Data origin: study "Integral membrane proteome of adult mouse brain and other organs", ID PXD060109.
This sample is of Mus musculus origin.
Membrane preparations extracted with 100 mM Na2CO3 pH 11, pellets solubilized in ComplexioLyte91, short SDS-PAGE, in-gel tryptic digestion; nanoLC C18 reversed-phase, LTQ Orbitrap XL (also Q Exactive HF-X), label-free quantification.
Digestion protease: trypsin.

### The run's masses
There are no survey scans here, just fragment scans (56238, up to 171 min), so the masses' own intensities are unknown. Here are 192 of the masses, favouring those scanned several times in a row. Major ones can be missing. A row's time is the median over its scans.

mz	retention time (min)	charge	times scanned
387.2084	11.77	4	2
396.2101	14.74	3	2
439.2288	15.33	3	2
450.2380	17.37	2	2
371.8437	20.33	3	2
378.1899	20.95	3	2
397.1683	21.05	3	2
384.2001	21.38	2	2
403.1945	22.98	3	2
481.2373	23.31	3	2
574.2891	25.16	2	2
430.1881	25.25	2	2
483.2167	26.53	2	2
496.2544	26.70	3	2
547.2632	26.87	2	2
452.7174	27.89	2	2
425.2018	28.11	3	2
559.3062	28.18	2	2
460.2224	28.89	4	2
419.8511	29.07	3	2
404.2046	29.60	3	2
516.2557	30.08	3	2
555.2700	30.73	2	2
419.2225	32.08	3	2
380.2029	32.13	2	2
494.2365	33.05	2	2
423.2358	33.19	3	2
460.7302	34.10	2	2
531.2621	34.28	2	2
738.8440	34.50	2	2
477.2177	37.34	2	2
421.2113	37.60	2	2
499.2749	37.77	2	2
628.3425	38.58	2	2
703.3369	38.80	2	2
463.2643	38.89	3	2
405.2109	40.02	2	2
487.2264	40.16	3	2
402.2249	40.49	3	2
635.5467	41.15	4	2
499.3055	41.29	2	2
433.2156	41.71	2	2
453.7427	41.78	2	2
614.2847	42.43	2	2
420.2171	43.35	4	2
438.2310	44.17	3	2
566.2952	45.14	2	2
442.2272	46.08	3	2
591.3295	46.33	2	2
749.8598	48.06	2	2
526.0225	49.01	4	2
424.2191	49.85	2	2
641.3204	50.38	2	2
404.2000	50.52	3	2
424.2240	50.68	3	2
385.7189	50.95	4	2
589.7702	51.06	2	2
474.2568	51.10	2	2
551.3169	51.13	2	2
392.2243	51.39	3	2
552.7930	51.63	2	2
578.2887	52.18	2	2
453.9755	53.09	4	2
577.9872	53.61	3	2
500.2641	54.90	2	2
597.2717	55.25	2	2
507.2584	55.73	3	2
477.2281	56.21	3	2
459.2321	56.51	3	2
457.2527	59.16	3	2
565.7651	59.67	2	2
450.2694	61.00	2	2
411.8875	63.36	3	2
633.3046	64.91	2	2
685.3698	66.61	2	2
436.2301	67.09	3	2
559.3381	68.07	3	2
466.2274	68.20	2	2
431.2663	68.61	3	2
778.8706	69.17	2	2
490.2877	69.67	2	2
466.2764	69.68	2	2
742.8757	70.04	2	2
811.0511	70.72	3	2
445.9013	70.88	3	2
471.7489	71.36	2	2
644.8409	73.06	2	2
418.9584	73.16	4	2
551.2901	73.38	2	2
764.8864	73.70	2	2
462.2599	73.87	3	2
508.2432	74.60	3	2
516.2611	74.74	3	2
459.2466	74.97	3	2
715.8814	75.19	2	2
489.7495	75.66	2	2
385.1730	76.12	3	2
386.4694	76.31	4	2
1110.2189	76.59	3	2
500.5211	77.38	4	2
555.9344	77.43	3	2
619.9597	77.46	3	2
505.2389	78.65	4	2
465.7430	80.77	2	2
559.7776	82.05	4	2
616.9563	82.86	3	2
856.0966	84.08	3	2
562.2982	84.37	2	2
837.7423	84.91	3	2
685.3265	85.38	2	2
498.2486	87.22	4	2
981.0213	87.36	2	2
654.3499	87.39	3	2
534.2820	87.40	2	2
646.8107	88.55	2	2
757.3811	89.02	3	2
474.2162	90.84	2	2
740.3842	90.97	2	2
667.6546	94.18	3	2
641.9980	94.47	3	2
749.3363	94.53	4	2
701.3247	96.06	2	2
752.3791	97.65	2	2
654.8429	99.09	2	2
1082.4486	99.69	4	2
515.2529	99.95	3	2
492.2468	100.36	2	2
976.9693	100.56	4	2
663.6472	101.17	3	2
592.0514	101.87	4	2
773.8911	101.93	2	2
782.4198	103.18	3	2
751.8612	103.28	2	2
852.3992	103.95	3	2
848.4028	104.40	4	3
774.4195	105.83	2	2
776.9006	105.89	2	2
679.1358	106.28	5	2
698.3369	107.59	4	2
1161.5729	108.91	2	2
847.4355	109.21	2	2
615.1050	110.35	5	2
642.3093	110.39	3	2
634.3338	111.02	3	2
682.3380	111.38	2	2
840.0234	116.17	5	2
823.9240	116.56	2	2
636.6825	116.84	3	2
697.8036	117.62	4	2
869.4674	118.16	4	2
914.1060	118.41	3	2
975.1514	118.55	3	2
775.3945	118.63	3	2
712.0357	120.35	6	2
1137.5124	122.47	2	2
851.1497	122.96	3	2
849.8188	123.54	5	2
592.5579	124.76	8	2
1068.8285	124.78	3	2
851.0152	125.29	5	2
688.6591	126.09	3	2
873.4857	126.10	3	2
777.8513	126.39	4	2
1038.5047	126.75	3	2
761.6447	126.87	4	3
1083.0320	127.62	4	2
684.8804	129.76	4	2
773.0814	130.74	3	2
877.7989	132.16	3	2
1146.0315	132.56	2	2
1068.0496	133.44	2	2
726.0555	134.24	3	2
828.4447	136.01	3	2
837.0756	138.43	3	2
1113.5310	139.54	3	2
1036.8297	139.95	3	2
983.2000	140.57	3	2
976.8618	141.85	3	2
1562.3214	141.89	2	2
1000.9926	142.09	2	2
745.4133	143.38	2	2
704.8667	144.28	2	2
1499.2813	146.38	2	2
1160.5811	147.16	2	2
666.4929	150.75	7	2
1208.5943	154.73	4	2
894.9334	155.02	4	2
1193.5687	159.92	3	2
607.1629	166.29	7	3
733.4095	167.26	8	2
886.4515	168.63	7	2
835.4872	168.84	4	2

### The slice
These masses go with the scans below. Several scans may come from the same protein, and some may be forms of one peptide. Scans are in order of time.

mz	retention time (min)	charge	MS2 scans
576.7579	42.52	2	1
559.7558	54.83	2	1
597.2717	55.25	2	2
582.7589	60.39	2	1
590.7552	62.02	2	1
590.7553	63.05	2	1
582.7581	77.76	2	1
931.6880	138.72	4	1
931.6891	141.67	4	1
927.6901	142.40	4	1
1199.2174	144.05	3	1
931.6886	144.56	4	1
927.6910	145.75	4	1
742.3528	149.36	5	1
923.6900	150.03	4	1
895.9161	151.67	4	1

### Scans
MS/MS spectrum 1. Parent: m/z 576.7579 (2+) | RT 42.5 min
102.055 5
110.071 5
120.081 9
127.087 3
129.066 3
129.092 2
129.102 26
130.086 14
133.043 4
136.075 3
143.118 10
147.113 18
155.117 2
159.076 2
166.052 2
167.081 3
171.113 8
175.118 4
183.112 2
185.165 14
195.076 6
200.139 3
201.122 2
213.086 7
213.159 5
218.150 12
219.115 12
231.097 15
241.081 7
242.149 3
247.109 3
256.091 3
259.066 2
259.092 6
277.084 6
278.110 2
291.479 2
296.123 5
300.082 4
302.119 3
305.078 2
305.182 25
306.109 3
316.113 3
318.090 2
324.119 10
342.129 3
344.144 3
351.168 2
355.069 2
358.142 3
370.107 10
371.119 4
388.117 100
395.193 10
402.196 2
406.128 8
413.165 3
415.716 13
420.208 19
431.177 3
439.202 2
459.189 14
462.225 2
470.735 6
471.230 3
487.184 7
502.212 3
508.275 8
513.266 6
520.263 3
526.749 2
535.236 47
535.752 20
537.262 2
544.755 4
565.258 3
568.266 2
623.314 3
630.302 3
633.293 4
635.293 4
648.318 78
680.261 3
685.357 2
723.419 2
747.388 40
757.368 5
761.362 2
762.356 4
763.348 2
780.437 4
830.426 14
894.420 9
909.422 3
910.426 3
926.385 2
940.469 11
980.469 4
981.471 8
Leading candidate: EEM[Oxidation]VLDDSAK, confident
From: Sarcoplasmic/endoplasmic reticulum calcium ATPase 1 (Atp2a1, Q8R429)
Matched peaks:
a1: 102.055
y1-H2O: 129.102
y1-NH3: 130.086
y1: 147.113
internal-SA: 159.076
internal-VL-CO: 185.165
y2-H2O: 200.139
y2-NH3: 201.122
internal-VL: 213.159
y2: 218.150
internal-M[Oxidation]V-CO: 219.115
a2: 231.097
b2-H2O: 241.081
internal-M[Oxidation]V: 247.109
b2: 259.092
internal-EM[Oxidation]: 277.084
y3: 305.182
b3-CH4SO: 342.129
internal-LDD: 344.144
b3-H2O: 388.117
y4-H2O: 402.196
b3: 406.128
y4: 420.208
internal-LDDS: 431.177
y8-NH3++: 439.202
b4-H2O: 487.184
y5: 535.236
p-CH4SO++: 544.755
y6: 648.318
y7: 747.388
y8-CH4SO: 830.426
y8: 894.420

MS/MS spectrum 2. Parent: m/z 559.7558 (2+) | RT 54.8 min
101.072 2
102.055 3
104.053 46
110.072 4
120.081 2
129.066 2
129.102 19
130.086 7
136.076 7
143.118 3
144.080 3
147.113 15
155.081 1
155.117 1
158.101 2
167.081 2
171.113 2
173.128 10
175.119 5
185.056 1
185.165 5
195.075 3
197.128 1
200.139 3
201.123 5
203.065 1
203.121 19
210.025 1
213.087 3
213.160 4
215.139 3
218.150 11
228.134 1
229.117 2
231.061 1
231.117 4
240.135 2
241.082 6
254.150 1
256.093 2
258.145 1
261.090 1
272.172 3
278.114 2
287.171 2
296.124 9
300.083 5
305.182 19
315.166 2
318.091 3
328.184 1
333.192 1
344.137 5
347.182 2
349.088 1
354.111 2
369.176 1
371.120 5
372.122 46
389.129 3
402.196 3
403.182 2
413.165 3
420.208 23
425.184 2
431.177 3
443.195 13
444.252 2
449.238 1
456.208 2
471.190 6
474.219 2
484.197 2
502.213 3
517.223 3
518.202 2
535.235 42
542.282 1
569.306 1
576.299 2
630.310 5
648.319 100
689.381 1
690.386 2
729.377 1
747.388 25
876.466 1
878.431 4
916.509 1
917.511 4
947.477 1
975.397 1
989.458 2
Relative to scan 1, this peptide measures about 34.00 Da lighter. Shared peaks include that scan's y1, y2, y3, y4, y5, y6 and y7. Shifted by that mass: that scan's b3 to 372.122.
Leading candidate: EE[Dehydrated]MVLDDSAK, possible / E[Dehydrated]EMVLDDSAK, possible
Positional isomers that this scan does not fully resolve.
From: Sarcoplasmic/endoplasmic reticulum calcium ATPase 1 (Atp2a1, Q8R429)
Matched peaks for the leading candidate:
a1: 102.055
M immonium: 104.053
y1-H2O: 129.102
y1-NH3: 130.086
y1: 147.113
internal-DS-H2O: 185.056
internal-VL-CO: 185.165
y2-H2O: 200.139
y2-NH3: 201.123
internal-DS: 203.065
internal-MV-CO: 203.121
a2: 213.087
internal-VL: 213.160
y2: 218.150
internal-LD: 229.117
internal-DD: 231.061
internal-MV: 231.117
b2: 241.082
y3-H2O: 287.171
internal-DDS-H2O: 300.083
y3: 305.182
internal-DDS: 318.091
internal-VLD: 328.184
b3-H2O: 354.111
b3: 372.122
internal-DDSA: 389.129
y4-H2O: 402.196
y4-NH3: 403.182
y4: 420.208
internal-LDDS: 431.177
a4: 443.195
b4: 471.190
y5-H2O: 517.223
y5: 535.235
y6-H2O: 630.310
y6: 648.319
y7-H2O: 729.377
y7: 747.388
y8: 878.431
y9: 989.458

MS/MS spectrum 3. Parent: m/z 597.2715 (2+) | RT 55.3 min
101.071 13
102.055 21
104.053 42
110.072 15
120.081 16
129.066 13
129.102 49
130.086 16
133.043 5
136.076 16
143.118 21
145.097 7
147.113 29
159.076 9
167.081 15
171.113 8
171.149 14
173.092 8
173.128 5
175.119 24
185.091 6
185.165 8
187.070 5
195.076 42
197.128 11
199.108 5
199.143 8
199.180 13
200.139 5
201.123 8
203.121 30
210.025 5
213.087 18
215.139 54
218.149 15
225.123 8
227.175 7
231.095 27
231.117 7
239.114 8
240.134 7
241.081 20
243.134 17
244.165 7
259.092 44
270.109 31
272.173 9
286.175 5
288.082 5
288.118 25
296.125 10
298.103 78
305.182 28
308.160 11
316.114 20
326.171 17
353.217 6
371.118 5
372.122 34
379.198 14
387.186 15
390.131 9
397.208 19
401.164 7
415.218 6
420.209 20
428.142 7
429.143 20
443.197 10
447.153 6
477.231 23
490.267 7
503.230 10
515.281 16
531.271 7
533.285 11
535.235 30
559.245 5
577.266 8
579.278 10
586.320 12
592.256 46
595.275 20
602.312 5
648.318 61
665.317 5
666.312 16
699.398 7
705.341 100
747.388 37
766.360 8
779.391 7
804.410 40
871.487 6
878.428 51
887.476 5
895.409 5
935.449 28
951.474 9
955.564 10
Leading candidate: [Carbamidomethyl]-EEMVLDDSAK, unlikely / EEMVLDD[Carbamidomethyl]SAK, unlikely / EEMVLD[Carbamidomethyl]DSAK, unlikely / E[Carbamidomethyl]EMVLDDSAK, unlikely
Positional isomers that this scan does not fully resolve.
From: Sarcoplasmic/endoplasmic reticulum calcium ATPase 1 (Atp2a1, Q8R429), if the peptide is right
Matched peaks for the leading candidate:
E immonium: 102.055
M immonium: 104.053
y1-H2O: 129.102
y1-NH3: 130.086
y1: 147.113
a1: 159.076
b1: 187.070
y2-H2O: 200.139
y2-NH3: 201.123
y2: 218.149
a2: 288.118
b2-H2O: 298.103
y3: 305.182
b2: 316.114
y4: 420.209
b3-H2O: 429.143
b3: 447.153
y5: 535.235
y6: 648.318
y7: 747.388
y8: 878.428

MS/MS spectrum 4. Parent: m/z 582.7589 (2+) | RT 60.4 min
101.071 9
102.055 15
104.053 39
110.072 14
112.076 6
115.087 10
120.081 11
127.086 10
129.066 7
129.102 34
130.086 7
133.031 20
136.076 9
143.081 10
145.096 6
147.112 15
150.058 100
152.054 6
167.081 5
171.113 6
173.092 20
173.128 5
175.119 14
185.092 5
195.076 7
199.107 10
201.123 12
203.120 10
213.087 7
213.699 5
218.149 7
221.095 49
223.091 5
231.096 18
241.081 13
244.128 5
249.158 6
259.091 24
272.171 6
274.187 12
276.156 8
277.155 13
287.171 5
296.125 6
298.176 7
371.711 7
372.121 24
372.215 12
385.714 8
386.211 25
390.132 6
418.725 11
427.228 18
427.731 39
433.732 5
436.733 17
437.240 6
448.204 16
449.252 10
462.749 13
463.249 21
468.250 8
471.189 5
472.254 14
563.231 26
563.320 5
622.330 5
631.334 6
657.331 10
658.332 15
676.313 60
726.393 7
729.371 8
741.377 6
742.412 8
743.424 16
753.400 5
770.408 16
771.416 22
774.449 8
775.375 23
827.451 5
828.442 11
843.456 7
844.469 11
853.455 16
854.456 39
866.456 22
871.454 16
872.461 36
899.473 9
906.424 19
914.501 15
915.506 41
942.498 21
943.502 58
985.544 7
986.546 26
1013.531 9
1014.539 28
Relative to scan 1, the neutral mass is about 12.00 Da heavier. Shared peaks include that scan's b2, y1 and y2. Shifted by that mass: scan 1's y8 to 906.424.
Leading candidate: EEMVLDDS[Formyl]AK, probable
From: Sarcoplasmic/endoplasmic reticulum calcium ATPase 1 (Atp2a1, Q8R429)
Matched peaks:
a1: 102.055
M immonium: 104.053
y1-H2O: 129.102
y1-NH3: 130.086
y1: 147.112
y2-NH3: 201.123
y2: 218.149
a2: 231.096
b2-H2O: 241.081
b2: 259.091
b3-H2O: 372.121
b3: 390.132
y4: 448.204
b4-H2O: 471.189
y5: 563.231
y6: 676.313
y7: 775.375
y8: 906.424

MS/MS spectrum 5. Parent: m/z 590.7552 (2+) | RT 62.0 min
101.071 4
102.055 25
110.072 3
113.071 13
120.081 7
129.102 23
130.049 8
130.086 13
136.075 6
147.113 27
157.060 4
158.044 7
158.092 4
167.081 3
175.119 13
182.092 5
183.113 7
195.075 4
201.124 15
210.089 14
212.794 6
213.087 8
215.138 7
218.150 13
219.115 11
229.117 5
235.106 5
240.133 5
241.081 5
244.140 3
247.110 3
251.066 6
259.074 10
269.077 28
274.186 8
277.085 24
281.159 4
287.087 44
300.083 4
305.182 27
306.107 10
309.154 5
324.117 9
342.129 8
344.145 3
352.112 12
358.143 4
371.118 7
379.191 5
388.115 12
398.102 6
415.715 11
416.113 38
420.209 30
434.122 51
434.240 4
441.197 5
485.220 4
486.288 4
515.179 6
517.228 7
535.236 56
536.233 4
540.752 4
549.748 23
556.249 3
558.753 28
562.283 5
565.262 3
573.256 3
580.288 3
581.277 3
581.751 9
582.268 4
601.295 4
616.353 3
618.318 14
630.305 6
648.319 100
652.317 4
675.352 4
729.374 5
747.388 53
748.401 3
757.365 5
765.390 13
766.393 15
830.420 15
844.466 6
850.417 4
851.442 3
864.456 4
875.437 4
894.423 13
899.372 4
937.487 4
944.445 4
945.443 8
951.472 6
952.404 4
Relative to scan 1, the neutral mass is about 27.99 Da heavier. Shared peaks include scan 1's y1, y2, y3, y4, y5, y6, y7 and y8. Moved by the same mass: that scan's b2 to 287.087, b3 to 434.122.
Leading candidate: [Formyl]-EEM[Oxidation]VLDDSAK, probable
From: Sarcoplasmic/endoplasmic reticulum calcium ATPase 1 (Atp2a1, Q8R429)
Matched peaks:
E immonium: 102.055
y1-H2O: 129.102
a1: 130.049
y1-NH3: 130.086
y1: 147.113
b1: 158.044
y2-NH3: 201.124
y2: 218.150
internal-M[Oxidation]V-CO: 219.115
internal-LD: 229.117
internal-M[Oxidation]V: 247.110
internal-EM[Oxidation]-H2O: 259.074
b2-H2O: 269.077
internal-EM[Oxidation]: 277.085
b2: 287.087
y3: 305.182
internal-LDD: 344.145
b3-H2O: 416.113
y4: 420.209
b3: 434.122
b4-H2O: 515.179
y5-H2O: 517.228
y5: 535.236
p-CH4SO++: 558.753
p-H2O++: 581.751
y6-H2O: 630.305
y6: 648.319
y7-H2O: 729.374
y7: 747.388
y8-CH4SO: 830.420
y8: 894.423

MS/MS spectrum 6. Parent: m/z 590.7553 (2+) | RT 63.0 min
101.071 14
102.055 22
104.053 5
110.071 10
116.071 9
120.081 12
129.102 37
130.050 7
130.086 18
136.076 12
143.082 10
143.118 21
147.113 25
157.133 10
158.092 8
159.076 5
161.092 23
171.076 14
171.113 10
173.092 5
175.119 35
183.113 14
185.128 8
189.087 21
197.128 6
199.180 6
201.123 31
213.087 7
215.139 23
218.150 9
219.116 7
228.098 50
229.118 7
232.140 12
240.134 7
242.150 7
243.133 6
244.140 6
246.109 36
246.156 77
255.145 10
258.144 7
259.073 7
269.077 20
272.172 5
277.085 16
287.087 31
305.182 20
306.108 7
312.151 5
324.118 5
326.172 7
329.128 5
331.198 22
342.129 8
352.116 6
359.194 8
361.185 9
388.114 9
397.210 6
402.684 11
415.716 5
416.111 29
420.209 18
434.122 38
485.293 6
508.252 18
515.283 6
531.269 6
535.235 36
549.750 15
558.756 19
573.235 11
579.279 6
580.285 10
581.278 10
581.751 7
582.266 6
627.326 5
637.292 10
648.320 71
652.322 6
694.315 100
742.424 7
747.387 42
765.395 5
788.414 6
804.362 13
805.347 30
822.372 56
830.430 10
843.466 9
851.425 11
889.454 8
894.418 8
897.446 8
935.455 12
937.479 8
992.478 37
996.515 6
The same precursor as scan 5. The peaks in common include scan 5's y1, y2, y3, y4, y5, y6, y7 and y8.
Leading candidate: [Formyl]-EEM[Oxidation]VLDDSAK, probable
From: Sarcoplasmic/endoplasmic reticulum calcium ATPase 1 (Atp2a1, Q8R429)
Matched peaks:
E immonium: 102.055
M immonium: 104.053
y1-H2O: 129.102
a1: 130.050
y1-NH3: 130.086
y1: 147.113
y2-NH3: 201.123
y2: 218.150
b2-H2O: 269.077
b2: 287.087
y3: 305.182
b3-H2O: 416.111
y4: 420.209
b3: 434.122
y5: 535.235
p-CH4SO++: 558.756
p-H2O++: 581.751
y6: 648.320
y7: 747.387
y8-CH4SO: 830.430
y8: 894.418

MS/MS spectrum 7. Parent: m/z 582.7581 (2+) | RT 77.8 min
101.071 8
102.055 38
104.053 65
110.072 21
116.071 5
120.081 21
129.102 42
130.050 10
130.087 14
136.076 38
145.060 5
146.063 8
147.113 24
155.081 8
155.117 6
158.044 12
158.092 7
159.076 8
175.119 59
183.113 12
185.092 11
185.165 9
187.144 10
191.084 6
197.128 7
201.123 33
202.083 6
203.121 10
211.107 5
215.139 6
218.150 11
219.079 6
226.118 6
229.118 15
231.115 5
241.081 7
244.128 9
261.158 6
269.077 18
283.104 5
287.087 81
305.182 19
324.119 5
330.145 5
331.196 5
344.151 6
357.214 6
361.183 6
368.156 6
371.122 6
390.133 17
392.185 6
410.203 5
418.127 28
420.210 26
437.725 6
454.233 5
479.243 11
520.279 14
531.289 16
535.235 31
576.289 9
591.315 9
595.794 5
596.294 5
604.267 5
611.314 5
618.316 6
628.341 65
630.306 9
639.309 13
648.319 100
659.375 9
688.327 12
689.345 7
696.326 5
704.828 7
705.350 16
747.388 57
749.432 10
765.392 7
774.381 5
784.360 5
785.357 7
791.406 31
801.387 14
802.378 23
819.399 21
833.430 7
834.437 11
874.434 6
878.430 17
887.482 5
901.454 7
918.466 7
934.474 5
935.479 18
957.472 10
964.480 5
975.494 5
Against scan 5, this peptide measures about 15.99 Da lighter. The peaks in common include scan 5's b2, y1, y2, y3, y4, y5, y6 and y7. Shifted by that mass: scan 5's b3 to 418.127, y8 to 878.430.
Leading candidate: [Formyl]-EEMVLDDSAK, probable
From: Sarcoplasmic/endoplasmic reticulum calcium ATPase 1 (Atp2a1, Q8R429)
Matched peaks:
E immonium: 102.055
M immonium: 104.053
y1-H2O: 129.102
a1: 130.050
y1-NH3: 130.087
y1: 147.113
b1: 158.044
y2-NH3: 201.123
y2: 218.150
b2-H2O: 269.077
b2: 287.087
y3: 305.182
a3: 390.133
b3: 418.127
y4: 420.210
y5: 535.235
y6-H2O: 630.306
y6: 648.319
y7: 747.388
y8: 878.430

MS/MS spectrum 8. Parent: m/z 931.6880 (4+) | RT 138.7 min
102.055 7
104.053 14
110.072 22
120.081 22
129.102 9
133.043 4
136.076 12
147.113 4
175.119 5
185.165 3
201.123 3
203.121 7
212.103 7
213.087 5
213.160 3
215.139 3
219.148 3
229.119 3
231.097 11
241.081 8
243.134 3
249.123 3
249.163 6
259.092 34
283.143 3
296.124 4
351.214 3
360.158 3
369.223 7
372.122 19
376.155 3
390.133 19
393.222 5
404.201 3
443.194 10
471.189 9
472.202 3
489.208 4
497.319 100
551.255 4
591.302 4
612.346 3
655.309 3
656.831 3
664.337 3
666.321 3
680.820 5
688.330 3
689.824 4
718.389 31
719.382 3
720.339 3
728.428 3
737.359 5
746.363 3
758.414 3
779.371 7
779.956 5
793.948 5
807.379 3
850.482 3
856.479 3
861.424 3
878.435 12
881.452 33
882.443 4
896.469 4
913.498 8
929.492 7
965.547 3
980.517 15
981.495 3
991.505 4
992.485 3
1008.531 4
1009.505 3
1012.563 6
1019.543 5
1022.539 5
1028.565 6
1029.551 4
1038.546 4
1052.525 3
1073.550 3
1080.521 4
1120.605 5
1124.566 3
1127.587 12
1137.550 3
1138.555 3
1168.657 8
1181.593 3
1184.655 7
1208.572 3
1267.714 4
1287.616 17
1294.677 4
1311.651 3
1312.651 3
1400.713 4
Against scan 4, this peptide measures about 2559.22 Da heavier. Shared peaks include scan 4's b2, b3 and y1.
Leading candidate: EEMVLDDSAKFM[Oxidation]EYEM[Oxidation]DLTFVGVVGMLDPPRK, probable
From: Sarcoplasmic/endoplasmic reticulum calcium ATPase 1 (Atp2a1, Q8R429)
Matched peaks:
a1: 102.055
M immonium: 104.053
F immonium: 120.081
y1-H2O: 129.102
Y immonium: 136.076
y1: 147.113
internal-VL-CO: 185.165
internal-LD-CO: 201.123
internal-DP: 213.087
internal-VL: 213.160
internal-LT: 215.139
internal-LD: 229.119
a2: 231.097
b2-H2O: 241.081
internal-TF: 249.123
y4++: 249.163
b2: 259.092
internal-PPR: 351.214
internal-EMV: 360.158
b3-H2O: 372.122
internal-M[Oxidation]DL: 376.155
b3: 390.133
b4-H2O: 471.189
b4: 489.208
y4: 497.319
y5: 612.346
y14++: 758.414
y7: 856.479
y8-NH3: 896.469
y8: 913.498
y9: 1012.563
y11: 1168.657
y12: 1267.714

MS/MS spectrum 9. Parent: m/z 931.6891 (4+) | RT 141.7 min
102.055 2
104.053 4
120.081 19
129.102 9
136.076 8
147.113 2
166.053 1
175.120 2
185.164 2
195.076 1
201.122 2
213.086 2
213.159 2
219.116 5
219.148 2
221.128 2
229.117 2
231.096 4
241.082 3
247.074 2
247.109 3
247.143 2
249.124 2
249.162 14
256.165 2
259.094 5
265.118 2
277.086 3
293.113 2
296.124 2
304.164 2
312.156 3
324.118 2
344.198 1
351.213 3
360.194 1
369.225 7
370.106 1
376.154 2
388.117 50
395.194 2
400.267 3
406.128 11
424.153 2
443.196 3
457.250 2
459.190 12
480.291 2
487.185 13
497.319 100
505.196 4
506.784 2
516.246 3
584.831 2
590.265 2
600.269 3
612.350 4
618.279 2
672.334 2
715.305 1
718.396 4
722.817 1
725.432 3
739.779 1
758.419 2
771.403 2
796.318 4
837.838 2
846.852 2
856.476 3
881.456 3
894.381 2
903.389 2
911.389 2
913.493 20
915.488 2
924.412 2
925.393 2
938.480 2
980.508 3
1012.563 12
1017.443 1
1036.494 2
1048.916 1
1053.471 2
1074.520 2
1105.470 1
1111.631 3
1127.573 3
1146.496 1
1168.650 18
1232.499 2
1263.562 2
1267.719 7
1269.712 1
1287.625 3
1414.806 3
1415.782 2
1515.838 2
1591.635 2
The same precursor as scan 8, but 3 min later. A modification may sit on another residue here, which would move the fragments between the two sites. The peaks in common include that scan's y4++, y5, y7, y8, y9, y11, y12 and y14++.
Leading candidate: EEM[Oxidation]VLDDSAKFM[Oxidation]EYEMDLTFVGVVGMLDPPRK, possible / EEM[Oxidation]VLDDSAKFMEYEM[Oxidation]DLTFVGVVGMLDPPRK, possible
Positional isomers that this scan does not fully resolve.
From: Sarcoplasmic/endoplasmic reticulum calcium ATPase 1 (Atp2a1, Q8R429)
Matched peaks for the leading candidate:
a1: 102.055
M immonium: 104.053
F immonium: 120.081
y1-H2O: 129.102
Y immonium: 136.076
y1: 147.113
internal-VL-CO: 185.164
internal-LD-CO: 201.122
internal-DP: 213.086
internal-VL: 213.159
internal-M[Oxidation]V-CO: 219.116
internal-FV-CO: 219.148
internal-TF-CO: 221.128
internal-LD: 229.117
a2: 231.096
b2-H2O: 241.082
internal-MD: 247.074
internal-M[Oxidation]V: 247.109
internal-FV: 247.143
internal-TF: 249.124
y4++: 249.162
internal-VGV: 256.165
b2: 259.094
internal-EY-CO: 265.118
internal-EM[Oxidation]: 277.086
internal-EY: 293.113
internal-FVG: 304.164
internal-PPR: 351.213
internal-M[Oxidation]VL: 360.194
internal-EM[Oxidation]V: 376.154
b3-H2O: 388.117
y3: 400.267
b3: 406.128
internal-FM[Oxidation]E: 424.153
y8++: 457.250
y4-NH3: 480.291
b4-H2O: 487.185
y4: 497.319
b4: 505.196
y9++: 506.784
y11++: 584.831
b5-H2O: 600.269
y5: 612.350
b5: 618.279
b6-H2O: 715.305
y6: 725.432
y14++: 758.419
y7: 856.476
y8: 913.493
y9: 1012.563
y10: 1111.631
y11: 1168.650
b11-H2O: 1263.562
y12: 1267.719
y14: 1515.838

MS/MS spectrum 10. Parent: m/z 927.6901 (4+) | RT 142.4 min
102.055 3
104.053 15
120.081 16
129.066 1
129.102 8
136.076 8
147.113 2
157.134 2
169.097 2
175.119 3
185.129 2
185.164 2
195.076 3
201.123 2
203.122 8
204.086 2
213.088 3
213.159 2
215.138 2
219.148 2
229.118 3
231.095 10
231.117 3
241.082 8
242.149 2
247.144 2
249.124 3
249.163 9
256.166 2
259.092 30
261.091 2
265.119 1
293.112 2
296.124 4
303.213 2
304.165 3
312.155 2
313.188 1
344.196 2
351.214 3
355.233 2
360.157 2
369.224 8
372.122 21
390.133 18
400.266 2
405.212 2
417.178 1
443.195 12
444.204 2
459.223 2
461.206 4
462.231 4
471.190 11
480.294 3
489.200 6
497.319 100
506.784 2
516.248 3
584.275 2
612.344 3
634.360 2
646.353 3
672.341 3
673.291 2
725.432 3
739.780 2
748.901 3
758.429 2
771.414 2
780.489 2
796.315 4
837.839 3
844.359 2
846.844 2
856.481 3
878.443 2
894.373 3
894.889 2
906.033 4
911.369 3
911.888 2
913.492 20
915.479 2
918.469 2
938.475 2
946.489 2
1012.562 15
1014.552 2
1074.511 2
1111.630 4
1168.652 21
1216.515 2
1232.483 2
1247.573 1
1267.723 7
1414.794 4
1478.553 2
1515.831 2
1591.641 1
Compared with scan 8, this peptide measures about 15.99 Da lighter. The peaks in common include scan 8's y4++, y5, y7, y8, y9, y11, y12 and y14++.
Leading candidate: EEMVLDDSAKFMEYEM[Oxidation]DLTFVGVVGMLDPPRK, possible / EEMVLDDSAKFM[Oxidation]EYEMDLTFVGVVGMLDPPRK, possible
Positional isomers that this scan does not fully resolve.
From: Sarcoplasmic/endoplasmic reticulum calcium ATPase 1 (Atp2a1, Q8R429)
Matched peaks for the leading candidate:
a1: 102.055
M immonium: 104.053
F immonium: 120.081
y1-H2O: 129.102
Y immonium: 136.076
y1: 147.113
internal-VL-CO: 185.164
internal-LD-CO: 201.123
internal-MV-CO: 203.122
internal-DP: 213.088
internal-VL: 213.159
internal-LT: 215.138
internal-FV-CO: 219.148
internal-LD: 229.118
a2: 231.095
internal-MV: 231.117
b2-H2O: 241.082
internal-FV: 247.144
internal-TF: 249.124
y4++: 249.163
internal-VGV: 256.166
b2: 259.092
internal-EM: 261.091
internal-EY-CO: 265.119
internal-EY: 293.112
y2: 303.213
internal-FVG: 304.165
internal-GVVG: 313.188
internal-PPR: 351.214
internal-VGVV: 355.233
internal-EMV: 360.157
b3-H2O: 372.122
b3: 390.133
y3: 400.266
internal-TFVG: 405.212
internal-GMLD: 417.178
a4: 461.206
b4-H2O: 471.190
y4-NH3: 480.294
b4: 489.200
y4: 497.319
y9++: 506.784
b5-H2O: 584.275
y5: 612.344
y12++: 634.360
y6: 725.432
y14++: 758.429
y7: 856.481
y8: 913.492
y9: 1012.562
y10: 1111.630
y11: 1168.652
b11-H2O: 1247.573
y12: 1267.723
y13: 1414.794
y14: 1515.831

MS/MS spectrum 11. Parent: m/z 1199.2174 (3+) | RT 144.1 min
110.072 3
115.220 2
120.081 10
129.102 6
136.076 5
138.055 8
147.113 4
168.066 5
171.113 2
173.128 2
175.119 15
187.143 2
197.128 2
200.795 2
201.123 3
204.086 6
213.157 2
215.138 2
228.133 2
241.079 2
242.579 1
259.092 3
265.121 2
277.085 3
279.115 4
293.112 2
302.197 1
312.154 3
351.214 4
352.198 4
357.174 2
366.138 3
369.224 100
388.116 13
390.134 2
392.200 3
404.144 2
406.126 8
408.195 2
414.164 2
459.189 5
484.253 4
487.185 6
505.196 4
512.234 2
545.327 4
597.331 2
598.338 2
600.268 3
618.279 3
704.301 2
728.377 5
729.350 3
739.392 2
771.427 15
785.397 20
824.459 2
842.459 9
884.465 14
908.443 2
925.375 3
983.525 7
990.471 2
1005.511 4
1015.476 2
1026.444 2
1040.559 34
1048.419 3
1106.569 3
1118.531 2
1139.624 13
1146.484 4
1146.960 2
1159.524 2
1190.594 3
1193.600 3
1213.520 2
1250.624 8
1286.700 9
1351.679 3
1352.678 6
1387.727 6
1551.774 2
Relative to scan 8, the neutral mass is about 128.09 Da lighter. Shared peaks include scan 8's b2. Moved by the same mass: scan 8's y4 to 369.224 (y3 here), y5 to 484.253 (y4 here), y7 to 728.377 (y6 here), y8 to 785.397 (y7 here), y9 to 884.465 (y8 here).
Leading candidate: EEM[Oxidation]VLDDSAKFM[Oxidation]EYEMDLTFVGVVGMLDPPR, likely / EEM[Oxidation]VLDDSAKFMEYEM[Oxidation]DLTFVGVVGMLDPPR, unlikely
Positional isomers that this scan does not fully resolve.
From: Sarcoplasmic/endoplasmic reticulum calcium ATPase 1 (Atp2a1, Q8R429)
Matched peaks for the leading candidate:
F immonium: 120.081
Y immonium: 136.076
y1: 175.119
internal-LT-CO: 187.143
internal-LT-H2O: 197.128
internal-LT: 215.138
b2-H2O: 241.079
b2: 259.092
internal-EM[Oxidation]: 277.085
internal-EY: 293.112
y3-H2O: 351.214
y3-NH3: 352.198
y3: 369.224
b3-H2O: 388.116
b3: 406.126
y4: 484.253
b4-H2O: 487.185
b4: 505.196
y5: 597.331
b5-H2O: 600.268
b5: 618.279
y6: 728.377
y7: 785.397
y8: 884.465
b15++: 925.375
y9: 983.525
y10: 1040.559
b17++: 1048.419
y11: 1139.624
b19-H2O++: 1146.484
b19-NH3++: 1146.960
y12: 1286.700
y13: 1387.727

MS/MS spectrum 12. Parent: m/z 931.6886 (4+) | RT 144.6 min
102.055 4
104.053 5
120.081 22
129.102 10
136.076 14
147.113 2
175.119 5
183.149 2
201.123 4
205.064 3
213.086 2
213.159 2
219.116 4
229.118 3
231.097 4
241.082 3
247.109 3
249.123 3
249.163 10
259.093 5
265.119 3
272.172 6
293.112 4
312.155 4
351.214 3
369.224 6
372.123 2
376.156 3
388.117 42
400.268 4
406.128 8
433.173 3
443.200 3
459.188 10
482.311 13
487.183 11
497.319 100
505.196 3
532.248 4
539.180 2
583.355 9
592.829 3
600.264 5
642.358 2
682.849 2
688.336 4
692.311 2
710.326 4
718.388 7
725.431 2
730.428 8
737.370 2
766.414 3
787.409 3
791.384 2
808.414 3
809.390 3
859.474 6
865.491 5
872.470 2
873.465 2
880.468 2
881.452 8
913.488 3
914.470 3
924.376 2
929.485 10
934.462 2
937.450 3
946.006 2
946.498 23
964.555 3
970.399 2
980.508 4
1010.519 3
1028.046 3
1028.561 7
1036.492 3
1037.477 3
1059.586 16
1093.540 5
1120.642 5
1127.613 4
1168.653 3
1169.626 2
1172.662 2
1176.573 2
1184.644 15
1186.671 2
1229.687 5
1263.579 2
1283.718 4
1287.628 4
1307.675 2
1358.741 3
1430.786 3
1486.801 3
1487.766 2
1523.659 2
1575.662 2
Same precursor as scan 8, but 6 min later. A modification may sit on another residue here, which would move the fragments between the two sites. The peaks in common include that scan's b2, y1, y4 and y4++.
Leading candidate: EEM[Oxidation]VLDDSAKFMEYEMDLTFVGVVGM[Oxidation]LDPPRK, confident
From: Sarcoplasmic/endoplasmic reticulum calcium ATPase 1 (Atp2a1, Q8R429)
Matched peaks:
a1: 102.055
M immonium: 104.053
F immonium: 120.081
y1-H2O: 129.102
Y immonium: 136.076
y1: 147.113
internal-LD-CO: 201.123
internal-GM[Oxidation]: 205.064
internal-DP: 213.086
internal-VL: 213.159
internal-LD: 229.118
a2: 231.097
b2-H2O: 241.082
internal-TF: 249.123
y4++: 249.163
b2: 259.093
internal-EY-CO: 265.119
internal-EY: 293.112
internal-PPR: 351.214
internal-EM[Oxidation]V: 376.156
b3-H2O: 388.117
y3: 400.268
b3: 406.128
internal-GM[Oxidation]LD: 433.173
b4-H2O: 487.183
y4: 497.319
b4: 505.196
internal-YEMD: 539.180
y11++: 592.829
b5-H2O: 600.264
y12++: 642.358
y6: 725.431
y14++: 766.414
y8-CH4SO: 865.491
y7: 872.470
y16++: 880.468
y8: 929.485
y17++: 946.006
y9-CH4SO: 964.555
y18++: 1010.519
y9: 1028.561
y11-CH4SO: 1120.642
y10: 1127.613
y11: 1184.644
y12: 1283.718
y13: 1430.786
b13-H2O: 1523.659

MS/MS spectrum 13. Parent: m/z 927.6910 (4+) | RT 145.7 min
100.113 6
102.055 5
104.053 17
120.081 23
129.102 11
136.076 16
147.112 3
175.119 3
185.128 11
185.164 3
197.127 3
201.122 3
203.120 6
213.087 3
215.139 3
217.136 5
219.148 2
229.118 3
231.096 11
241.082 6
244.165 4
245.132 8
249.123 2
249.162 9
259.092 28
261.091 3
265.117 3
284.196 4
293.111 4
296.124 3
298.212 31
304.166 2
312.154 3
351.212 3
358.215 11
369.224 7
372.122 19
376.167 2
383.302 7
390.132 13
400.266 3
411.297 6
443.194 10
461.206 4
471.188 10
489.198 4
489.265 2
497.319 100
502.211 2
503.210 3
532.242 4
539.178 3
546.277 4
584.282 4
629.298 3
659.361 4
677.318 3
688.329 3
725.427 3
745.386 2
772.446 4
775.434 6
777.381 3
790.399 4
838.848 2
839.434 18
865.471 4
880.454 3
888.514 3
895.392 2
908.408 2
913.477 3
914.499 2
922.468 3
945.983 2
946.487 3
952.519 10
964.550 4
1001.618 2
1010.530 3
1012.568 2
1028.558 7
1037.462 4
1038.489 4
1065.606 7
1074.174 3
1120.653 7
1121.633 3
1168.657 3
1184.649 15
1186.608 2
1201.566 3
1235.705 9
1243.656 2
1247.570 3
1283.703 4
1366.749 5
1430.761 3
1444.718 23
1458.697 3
Against scan 8, the neutral mass is about 15.99 Da lighter. The peaks in common include that scan's b2, b3, b4, y1, y4 and y4++.
Leading candidate: EEMVLDDSAKFMEYEMDLTFVGVVGM[Oxidation]LDPPRK, probable
From: Sarcoplasmic/endoplasmic reticulum calcium ATPase 1 (Atp2a1, Q8R429)
Matched peaks:
a1: 102.055
M immonium: 104.053
F immonium: 120.081
y1-H2O: 129.102
Y immonium: 136.076
y1: 147.112
internal-LT-H2O: 197.127
internal-LD-CO: 201.122
internal-DP: 213.087
internal-LT: 215.139
internal-LD: 229.118
a2: 231.096
b2-H2O: 241.082
internal-TF: 249.123
y4++: 249.162
b2: 259.092
internal-EM: 261.091
internal-EY-CO: 265.117
internal-EY: 293.111
internal-FVG: 304.166
internal-PPR: 351.212
b3-H2O: 372.122
b3: 390.132
y3: 400.266
a4: 461.206
b4-H2O: 471.188
b4: 489.198
y4: 497.319
internal-YEMD: 539.178
b5-H2O: 584.282
y6: 725.427
y17++: 945.983
y17++ isotope: 946.487
y9-CH4SO: 964.550
y18++: 1010.530
y9: 1028.558
y11: 1184.649
b11-H2O: 1247.570
y12: 1283.703
y13: 1430.761
Likely co-fragmented peptide: MLLMMGLLLPLTYAM[Oxidation]K (2+, m/z 928.00): b2 245.132, b3 358.215, y5 629.298, b6 677.318, b7 790.399, y7 839.434, y8 952.519, y11 1235.705, y12 1366.749

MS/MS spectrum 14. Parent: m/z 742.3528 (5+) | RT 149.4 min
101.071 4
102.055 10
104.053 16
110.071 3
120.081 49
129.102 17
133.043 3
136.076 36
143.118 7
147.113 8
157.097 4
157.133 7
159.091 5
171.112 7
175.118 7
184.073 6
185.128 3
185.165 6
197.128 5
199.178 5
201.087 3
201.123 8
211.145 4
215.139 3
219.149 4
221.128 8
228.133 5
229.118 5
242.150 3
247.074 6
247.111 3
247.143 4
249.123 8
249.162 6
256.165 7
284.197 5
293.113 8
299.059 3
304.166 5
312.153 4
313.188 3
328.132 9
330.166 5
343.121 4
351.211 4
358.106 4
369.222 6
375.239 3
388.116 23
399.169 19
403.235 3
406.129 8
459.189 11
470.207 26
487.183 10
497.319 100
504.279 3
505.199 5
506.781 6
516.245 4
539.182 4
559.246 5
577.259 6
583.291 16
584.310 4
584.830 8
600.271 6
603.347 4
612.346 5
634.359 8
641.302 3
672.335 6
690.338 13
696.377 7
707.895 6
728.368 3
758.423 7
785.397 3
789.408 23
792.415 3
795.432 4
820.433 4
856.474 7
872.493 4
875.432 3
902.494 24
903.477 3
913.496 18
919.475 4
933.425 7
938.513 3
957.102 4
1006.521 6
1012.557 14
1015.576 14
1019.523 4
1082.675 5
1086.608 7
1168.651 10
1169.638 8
The same neutral mass as scan 13, at another charge, but 4 min later. A modification may sit on another residue here, which would move the fragments between the two sites. Shared peaks include that scan's y1, y4 and y4++.
Leading candidate: EEM[Oxidation]VLDDSAKFMEYEMDLTFVGVVGMLDPPRK, probable
From: Sarcoplasmic/endoplasmic reticulum calcium ATPase 1 (Atp2a1, Q8R429)
Matched peaks:
a1: 102.055
M immonium: 104.053
F immonium: 120.081
y1-H2O: 129.102
Y immonium: 136.076
y1: 147.113
internal-VG: 157.097
internal-LT-H2O: 197.128
internal-LD-CO: 201.123
internal-LT: 215.139
internal-FV-CO: 219.149
internal-TF-CO: 221.128
internal-LD: 229.118
internal-MD: 247.074
internal-M[Oxidation]V: 247.111
internal-FV: 247.143
internal-TF: 249.123
y4++: 249.162
internal-VGV: 256.165
internal-EY: 293.113
internal-FVG: 304.166
internal-DLT-H2O: 312.153
internal-GVVG: 313.188
internal-DLT: 330.166
internal-PPR: 351.211
b3-H2O: 388.116
internal-FVGV: 403.235
b3: 406.129
b4-H2O: 487.183
y4: 497.319
b4: 505.199
y9++: 506.781
internal-YEMD: 539.182
b10-NH3++: 559.246
y11++: 584.830
b5-H2O: 600.271
y5: 612.346
y12++: 634.359
y13++: 707.895
y14++: 758.423
y7: 856.474
y16++: 872.493
y8: 913.496
y9: 1012.557
y11: 1168.651

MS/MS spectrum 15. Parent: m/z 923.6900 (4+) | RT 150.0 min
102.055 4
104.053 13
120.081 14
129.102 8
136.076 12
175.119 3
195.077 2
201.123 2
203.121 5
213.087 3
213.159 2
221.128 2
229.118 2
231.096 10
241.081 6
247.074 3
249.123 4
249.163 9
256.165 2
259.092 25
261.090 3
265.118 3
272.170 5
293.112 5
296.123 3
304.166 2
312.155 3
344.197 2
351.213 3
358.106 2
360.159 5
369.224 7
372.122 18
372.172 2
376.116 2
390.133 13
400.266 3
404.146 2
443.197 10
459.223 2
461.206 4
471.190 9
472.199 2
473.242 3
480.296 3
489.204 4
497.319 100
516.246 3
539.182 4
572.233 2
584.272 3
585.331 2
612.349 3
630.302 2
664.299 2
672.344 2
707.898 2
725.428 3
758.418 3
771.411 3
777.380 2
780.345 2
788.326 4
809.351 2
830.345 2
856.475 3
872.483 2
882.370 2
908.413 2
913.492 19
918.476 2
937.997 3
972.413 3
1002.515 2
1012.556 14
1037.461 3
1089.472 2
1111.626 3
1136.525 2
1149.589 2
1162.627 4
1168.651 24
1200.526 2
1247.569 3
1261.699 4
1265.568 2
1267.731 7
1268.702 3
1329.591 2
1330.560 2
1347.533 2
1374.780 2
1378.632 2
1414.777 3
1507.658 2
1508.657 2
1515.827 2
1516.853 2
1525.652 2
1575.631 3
Compared with scan 14, this peptide measures about 16.00 Da lighter. Shared peaks include scan 14's y5, y7, y8, y9, y11, y13++, y14++ and y16++. Shifted by that mass: scan 14's b3 to 390.133, b4 to 489.204.
Leading candidate: EEMVLDDSAKFMEYEMDLTFVGVVGMLDPPRK, confident
From: Sarcoplasmic/endoplasmic reticulum calcium ATPase 1 (Atp2a1, Q8R429)
Matched peaks:
a1: 102.055
M immonium: 104.053
F immonium: 120.081
y1-H2O: 129.102
Y immonium: 136.076
internal-LD-CO: 201.123
internal-DP: 213.087
internal-VL: 213.159
internal-TF-CO: 221.128
internal-LD: 229.118
a2: 231.096
b2-H2O: 241.081
internal-MD: 247.074
internal-TF: 249.123
y4++: 249.163
internal-VGV: 256.165
b2: 259.092
internal-EM: 261.090
internal-EY-CO: 265.118
internal-EY: 293.112
internal-FVG: 304.166
internal-MVL: 344.197
internal-PPR: 351.213
internal-EMD-H2O: 358.106
internal-EMV: 360.159
b3-H2O: 372.122
internal-EMD: 376.116
b3: 390.133
y3: 400.266
internal-MVLD: 459.223
a4: 461.206
b4-H2O: 471.190
internal-EMVL: 473.242
y4-NH3: 480.296
b4: 489.204
y4: 497.319
internal-YEMD: 539.182
b5-H2O: 584.272
y5: 612.349
y13++: 707.898
y6: 725.428
y14++: 758.418
y7: 856.475
y16++: 872.483
y8: 913.492
y17++: 937.997
y18++: 1002.515
y9: 1012.556
y10: 1111.626
y11: 1168.651
b11-H2O: 1247.569
b11: 1265.568
y12: 1267.731
y13: 1414.777
b13-H2O: 1507.658
b13-H2O isotope: 1508.657
y14: 1515.827
b13: 1525.652

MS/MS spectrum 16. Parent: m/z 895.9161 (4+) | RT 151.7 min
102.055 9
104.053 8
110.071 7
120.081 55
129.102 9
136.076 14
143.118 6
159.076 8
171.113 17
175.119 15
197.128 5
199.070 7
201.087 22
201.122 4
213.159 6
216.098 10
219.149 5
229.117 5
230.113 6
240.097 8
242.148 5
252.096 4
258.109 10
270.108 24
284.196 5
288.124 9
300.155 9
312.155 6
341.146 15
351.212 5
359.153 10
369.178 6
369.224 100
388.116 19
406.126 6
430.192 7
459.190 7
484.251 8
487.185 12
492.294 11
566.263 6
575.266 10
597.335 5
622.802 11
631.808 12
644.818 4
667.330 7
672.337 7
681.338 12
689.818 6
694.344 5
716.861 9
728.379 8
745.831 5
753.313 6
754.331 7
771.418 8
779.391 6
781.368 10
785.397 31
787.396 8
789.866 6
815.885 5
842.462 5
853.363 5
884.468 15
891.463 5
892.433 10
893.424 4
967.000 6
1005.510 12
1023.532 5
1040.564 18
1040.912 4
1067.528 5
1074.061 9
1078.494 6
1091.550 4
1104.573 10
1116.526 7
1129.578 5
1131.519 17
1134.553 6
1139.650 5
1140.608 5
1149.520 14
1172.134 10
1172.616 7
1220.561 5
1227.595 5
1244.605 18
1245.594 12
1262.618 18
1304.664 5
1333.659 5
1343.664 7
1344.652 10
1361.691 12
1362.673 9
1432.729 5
Leading candidate: EEM[Oxidation]VLDDSAKFMEYEMDLTFVGVVGMLDPPR via the M+1 peak, probable
From: Sarcoplasmic/endoplasmic reticulum calcium ATPase 1 (Atp2a1, Q8R429)
Matched peaks:
a1: 102.055
M immonium: 104.053
F immonium: 120.081
Y immonium: 136.076
y1: 175.119
y3-H2O: 351.212
y3: 369.224
b3-H2O: 388.116
b3: 406.126
y4: 484.251
b4-H2O: 487.185
y5: 597.335
y6: 728.379
y7: 785.397
y8: 884.468
y10-NH3: 1023.532
y10: 1040.564

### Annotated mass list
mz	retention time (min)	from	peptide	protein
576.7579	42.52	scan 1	EEM[Oxidation]VLDDSAK	Atp2a1
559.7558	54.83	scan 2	EE[Dehydrated]MVLDDSAK (site uncertain)	Atp2a1
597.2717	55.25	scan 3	[Carbamidomethyl]-EEMVLDDSAK (only a guess)	Atp2a1, if the peptide is right
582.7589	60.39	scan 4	EEMVLDDS[Formyl]AK	Atp2a1
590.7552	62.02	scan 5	[Formyl]-EEM[Oxidation]VLDDSAK	Atp2a1
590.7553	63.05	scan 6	[Formyl]-EEM[Oxidation]VLDDSAK	Atp2a1
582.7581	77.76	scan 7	[Formyl]-EEMVLDDSAK	Atp2a1
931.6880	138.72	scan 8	EEMVLDDSAKFM[Oxidation]EYEM[Oxidation]DLTFVGVVGMLDPPRK	Atp2a1
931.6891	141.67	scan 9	EEM[Oxidation]VLDDSAKFM[Oxidation]EYEMDLTFVGVVGMLDPPRK (site uncertain)	Atp2a1
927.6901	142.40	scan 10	EEMVLDDSAKFMEYEM[Oxidation]DLTFVGVVGMLDPPRK (site uncertain)	Atp2a1
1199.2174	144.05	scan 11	EEM[Oxidation]VLDDSAKFM[Oxidation]EYEMDLTFVGVVGMLDPPR (site uncertain)	Atp2a1
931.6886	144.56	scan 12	EEM[Oxidation]VLDDSAKFMEYEMDLTFVGVVGM[Oxidation]LDPPRK	Atp2a1
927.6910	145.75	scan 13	EEMVLDDSAKFMEYEMDLTFVGVVGM[Oxidation]LDPPRK	Atp2a1
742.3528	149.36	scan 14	EEM[Oxidation]VLDDSAKFMEYEMDLTFVGVVGMLDPPRK	Atp2a1
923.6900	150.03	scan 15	EEMVLDDSAKFMEYEMDLTFVGVVGMLDPPRK	Atp2a1
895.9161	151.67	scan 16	EEM[Oxidation]VLDDSAKFMEYEMDLTFVGVVGMLDPPR via the M+1 peak	Atp2a1

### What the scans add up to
- Scans 1, 2, 4, 5, 6, 7, 8, 9, 10, 11, 12, 13, 14, 15 and 16: 3 peptides of Sarcoplasmic/endoplasmic reticulum calcium ATPase 1 (Atp2a1, Q8R429). These scans cover residues 574-605 of its 994 residues. Scan 3 may belong here too.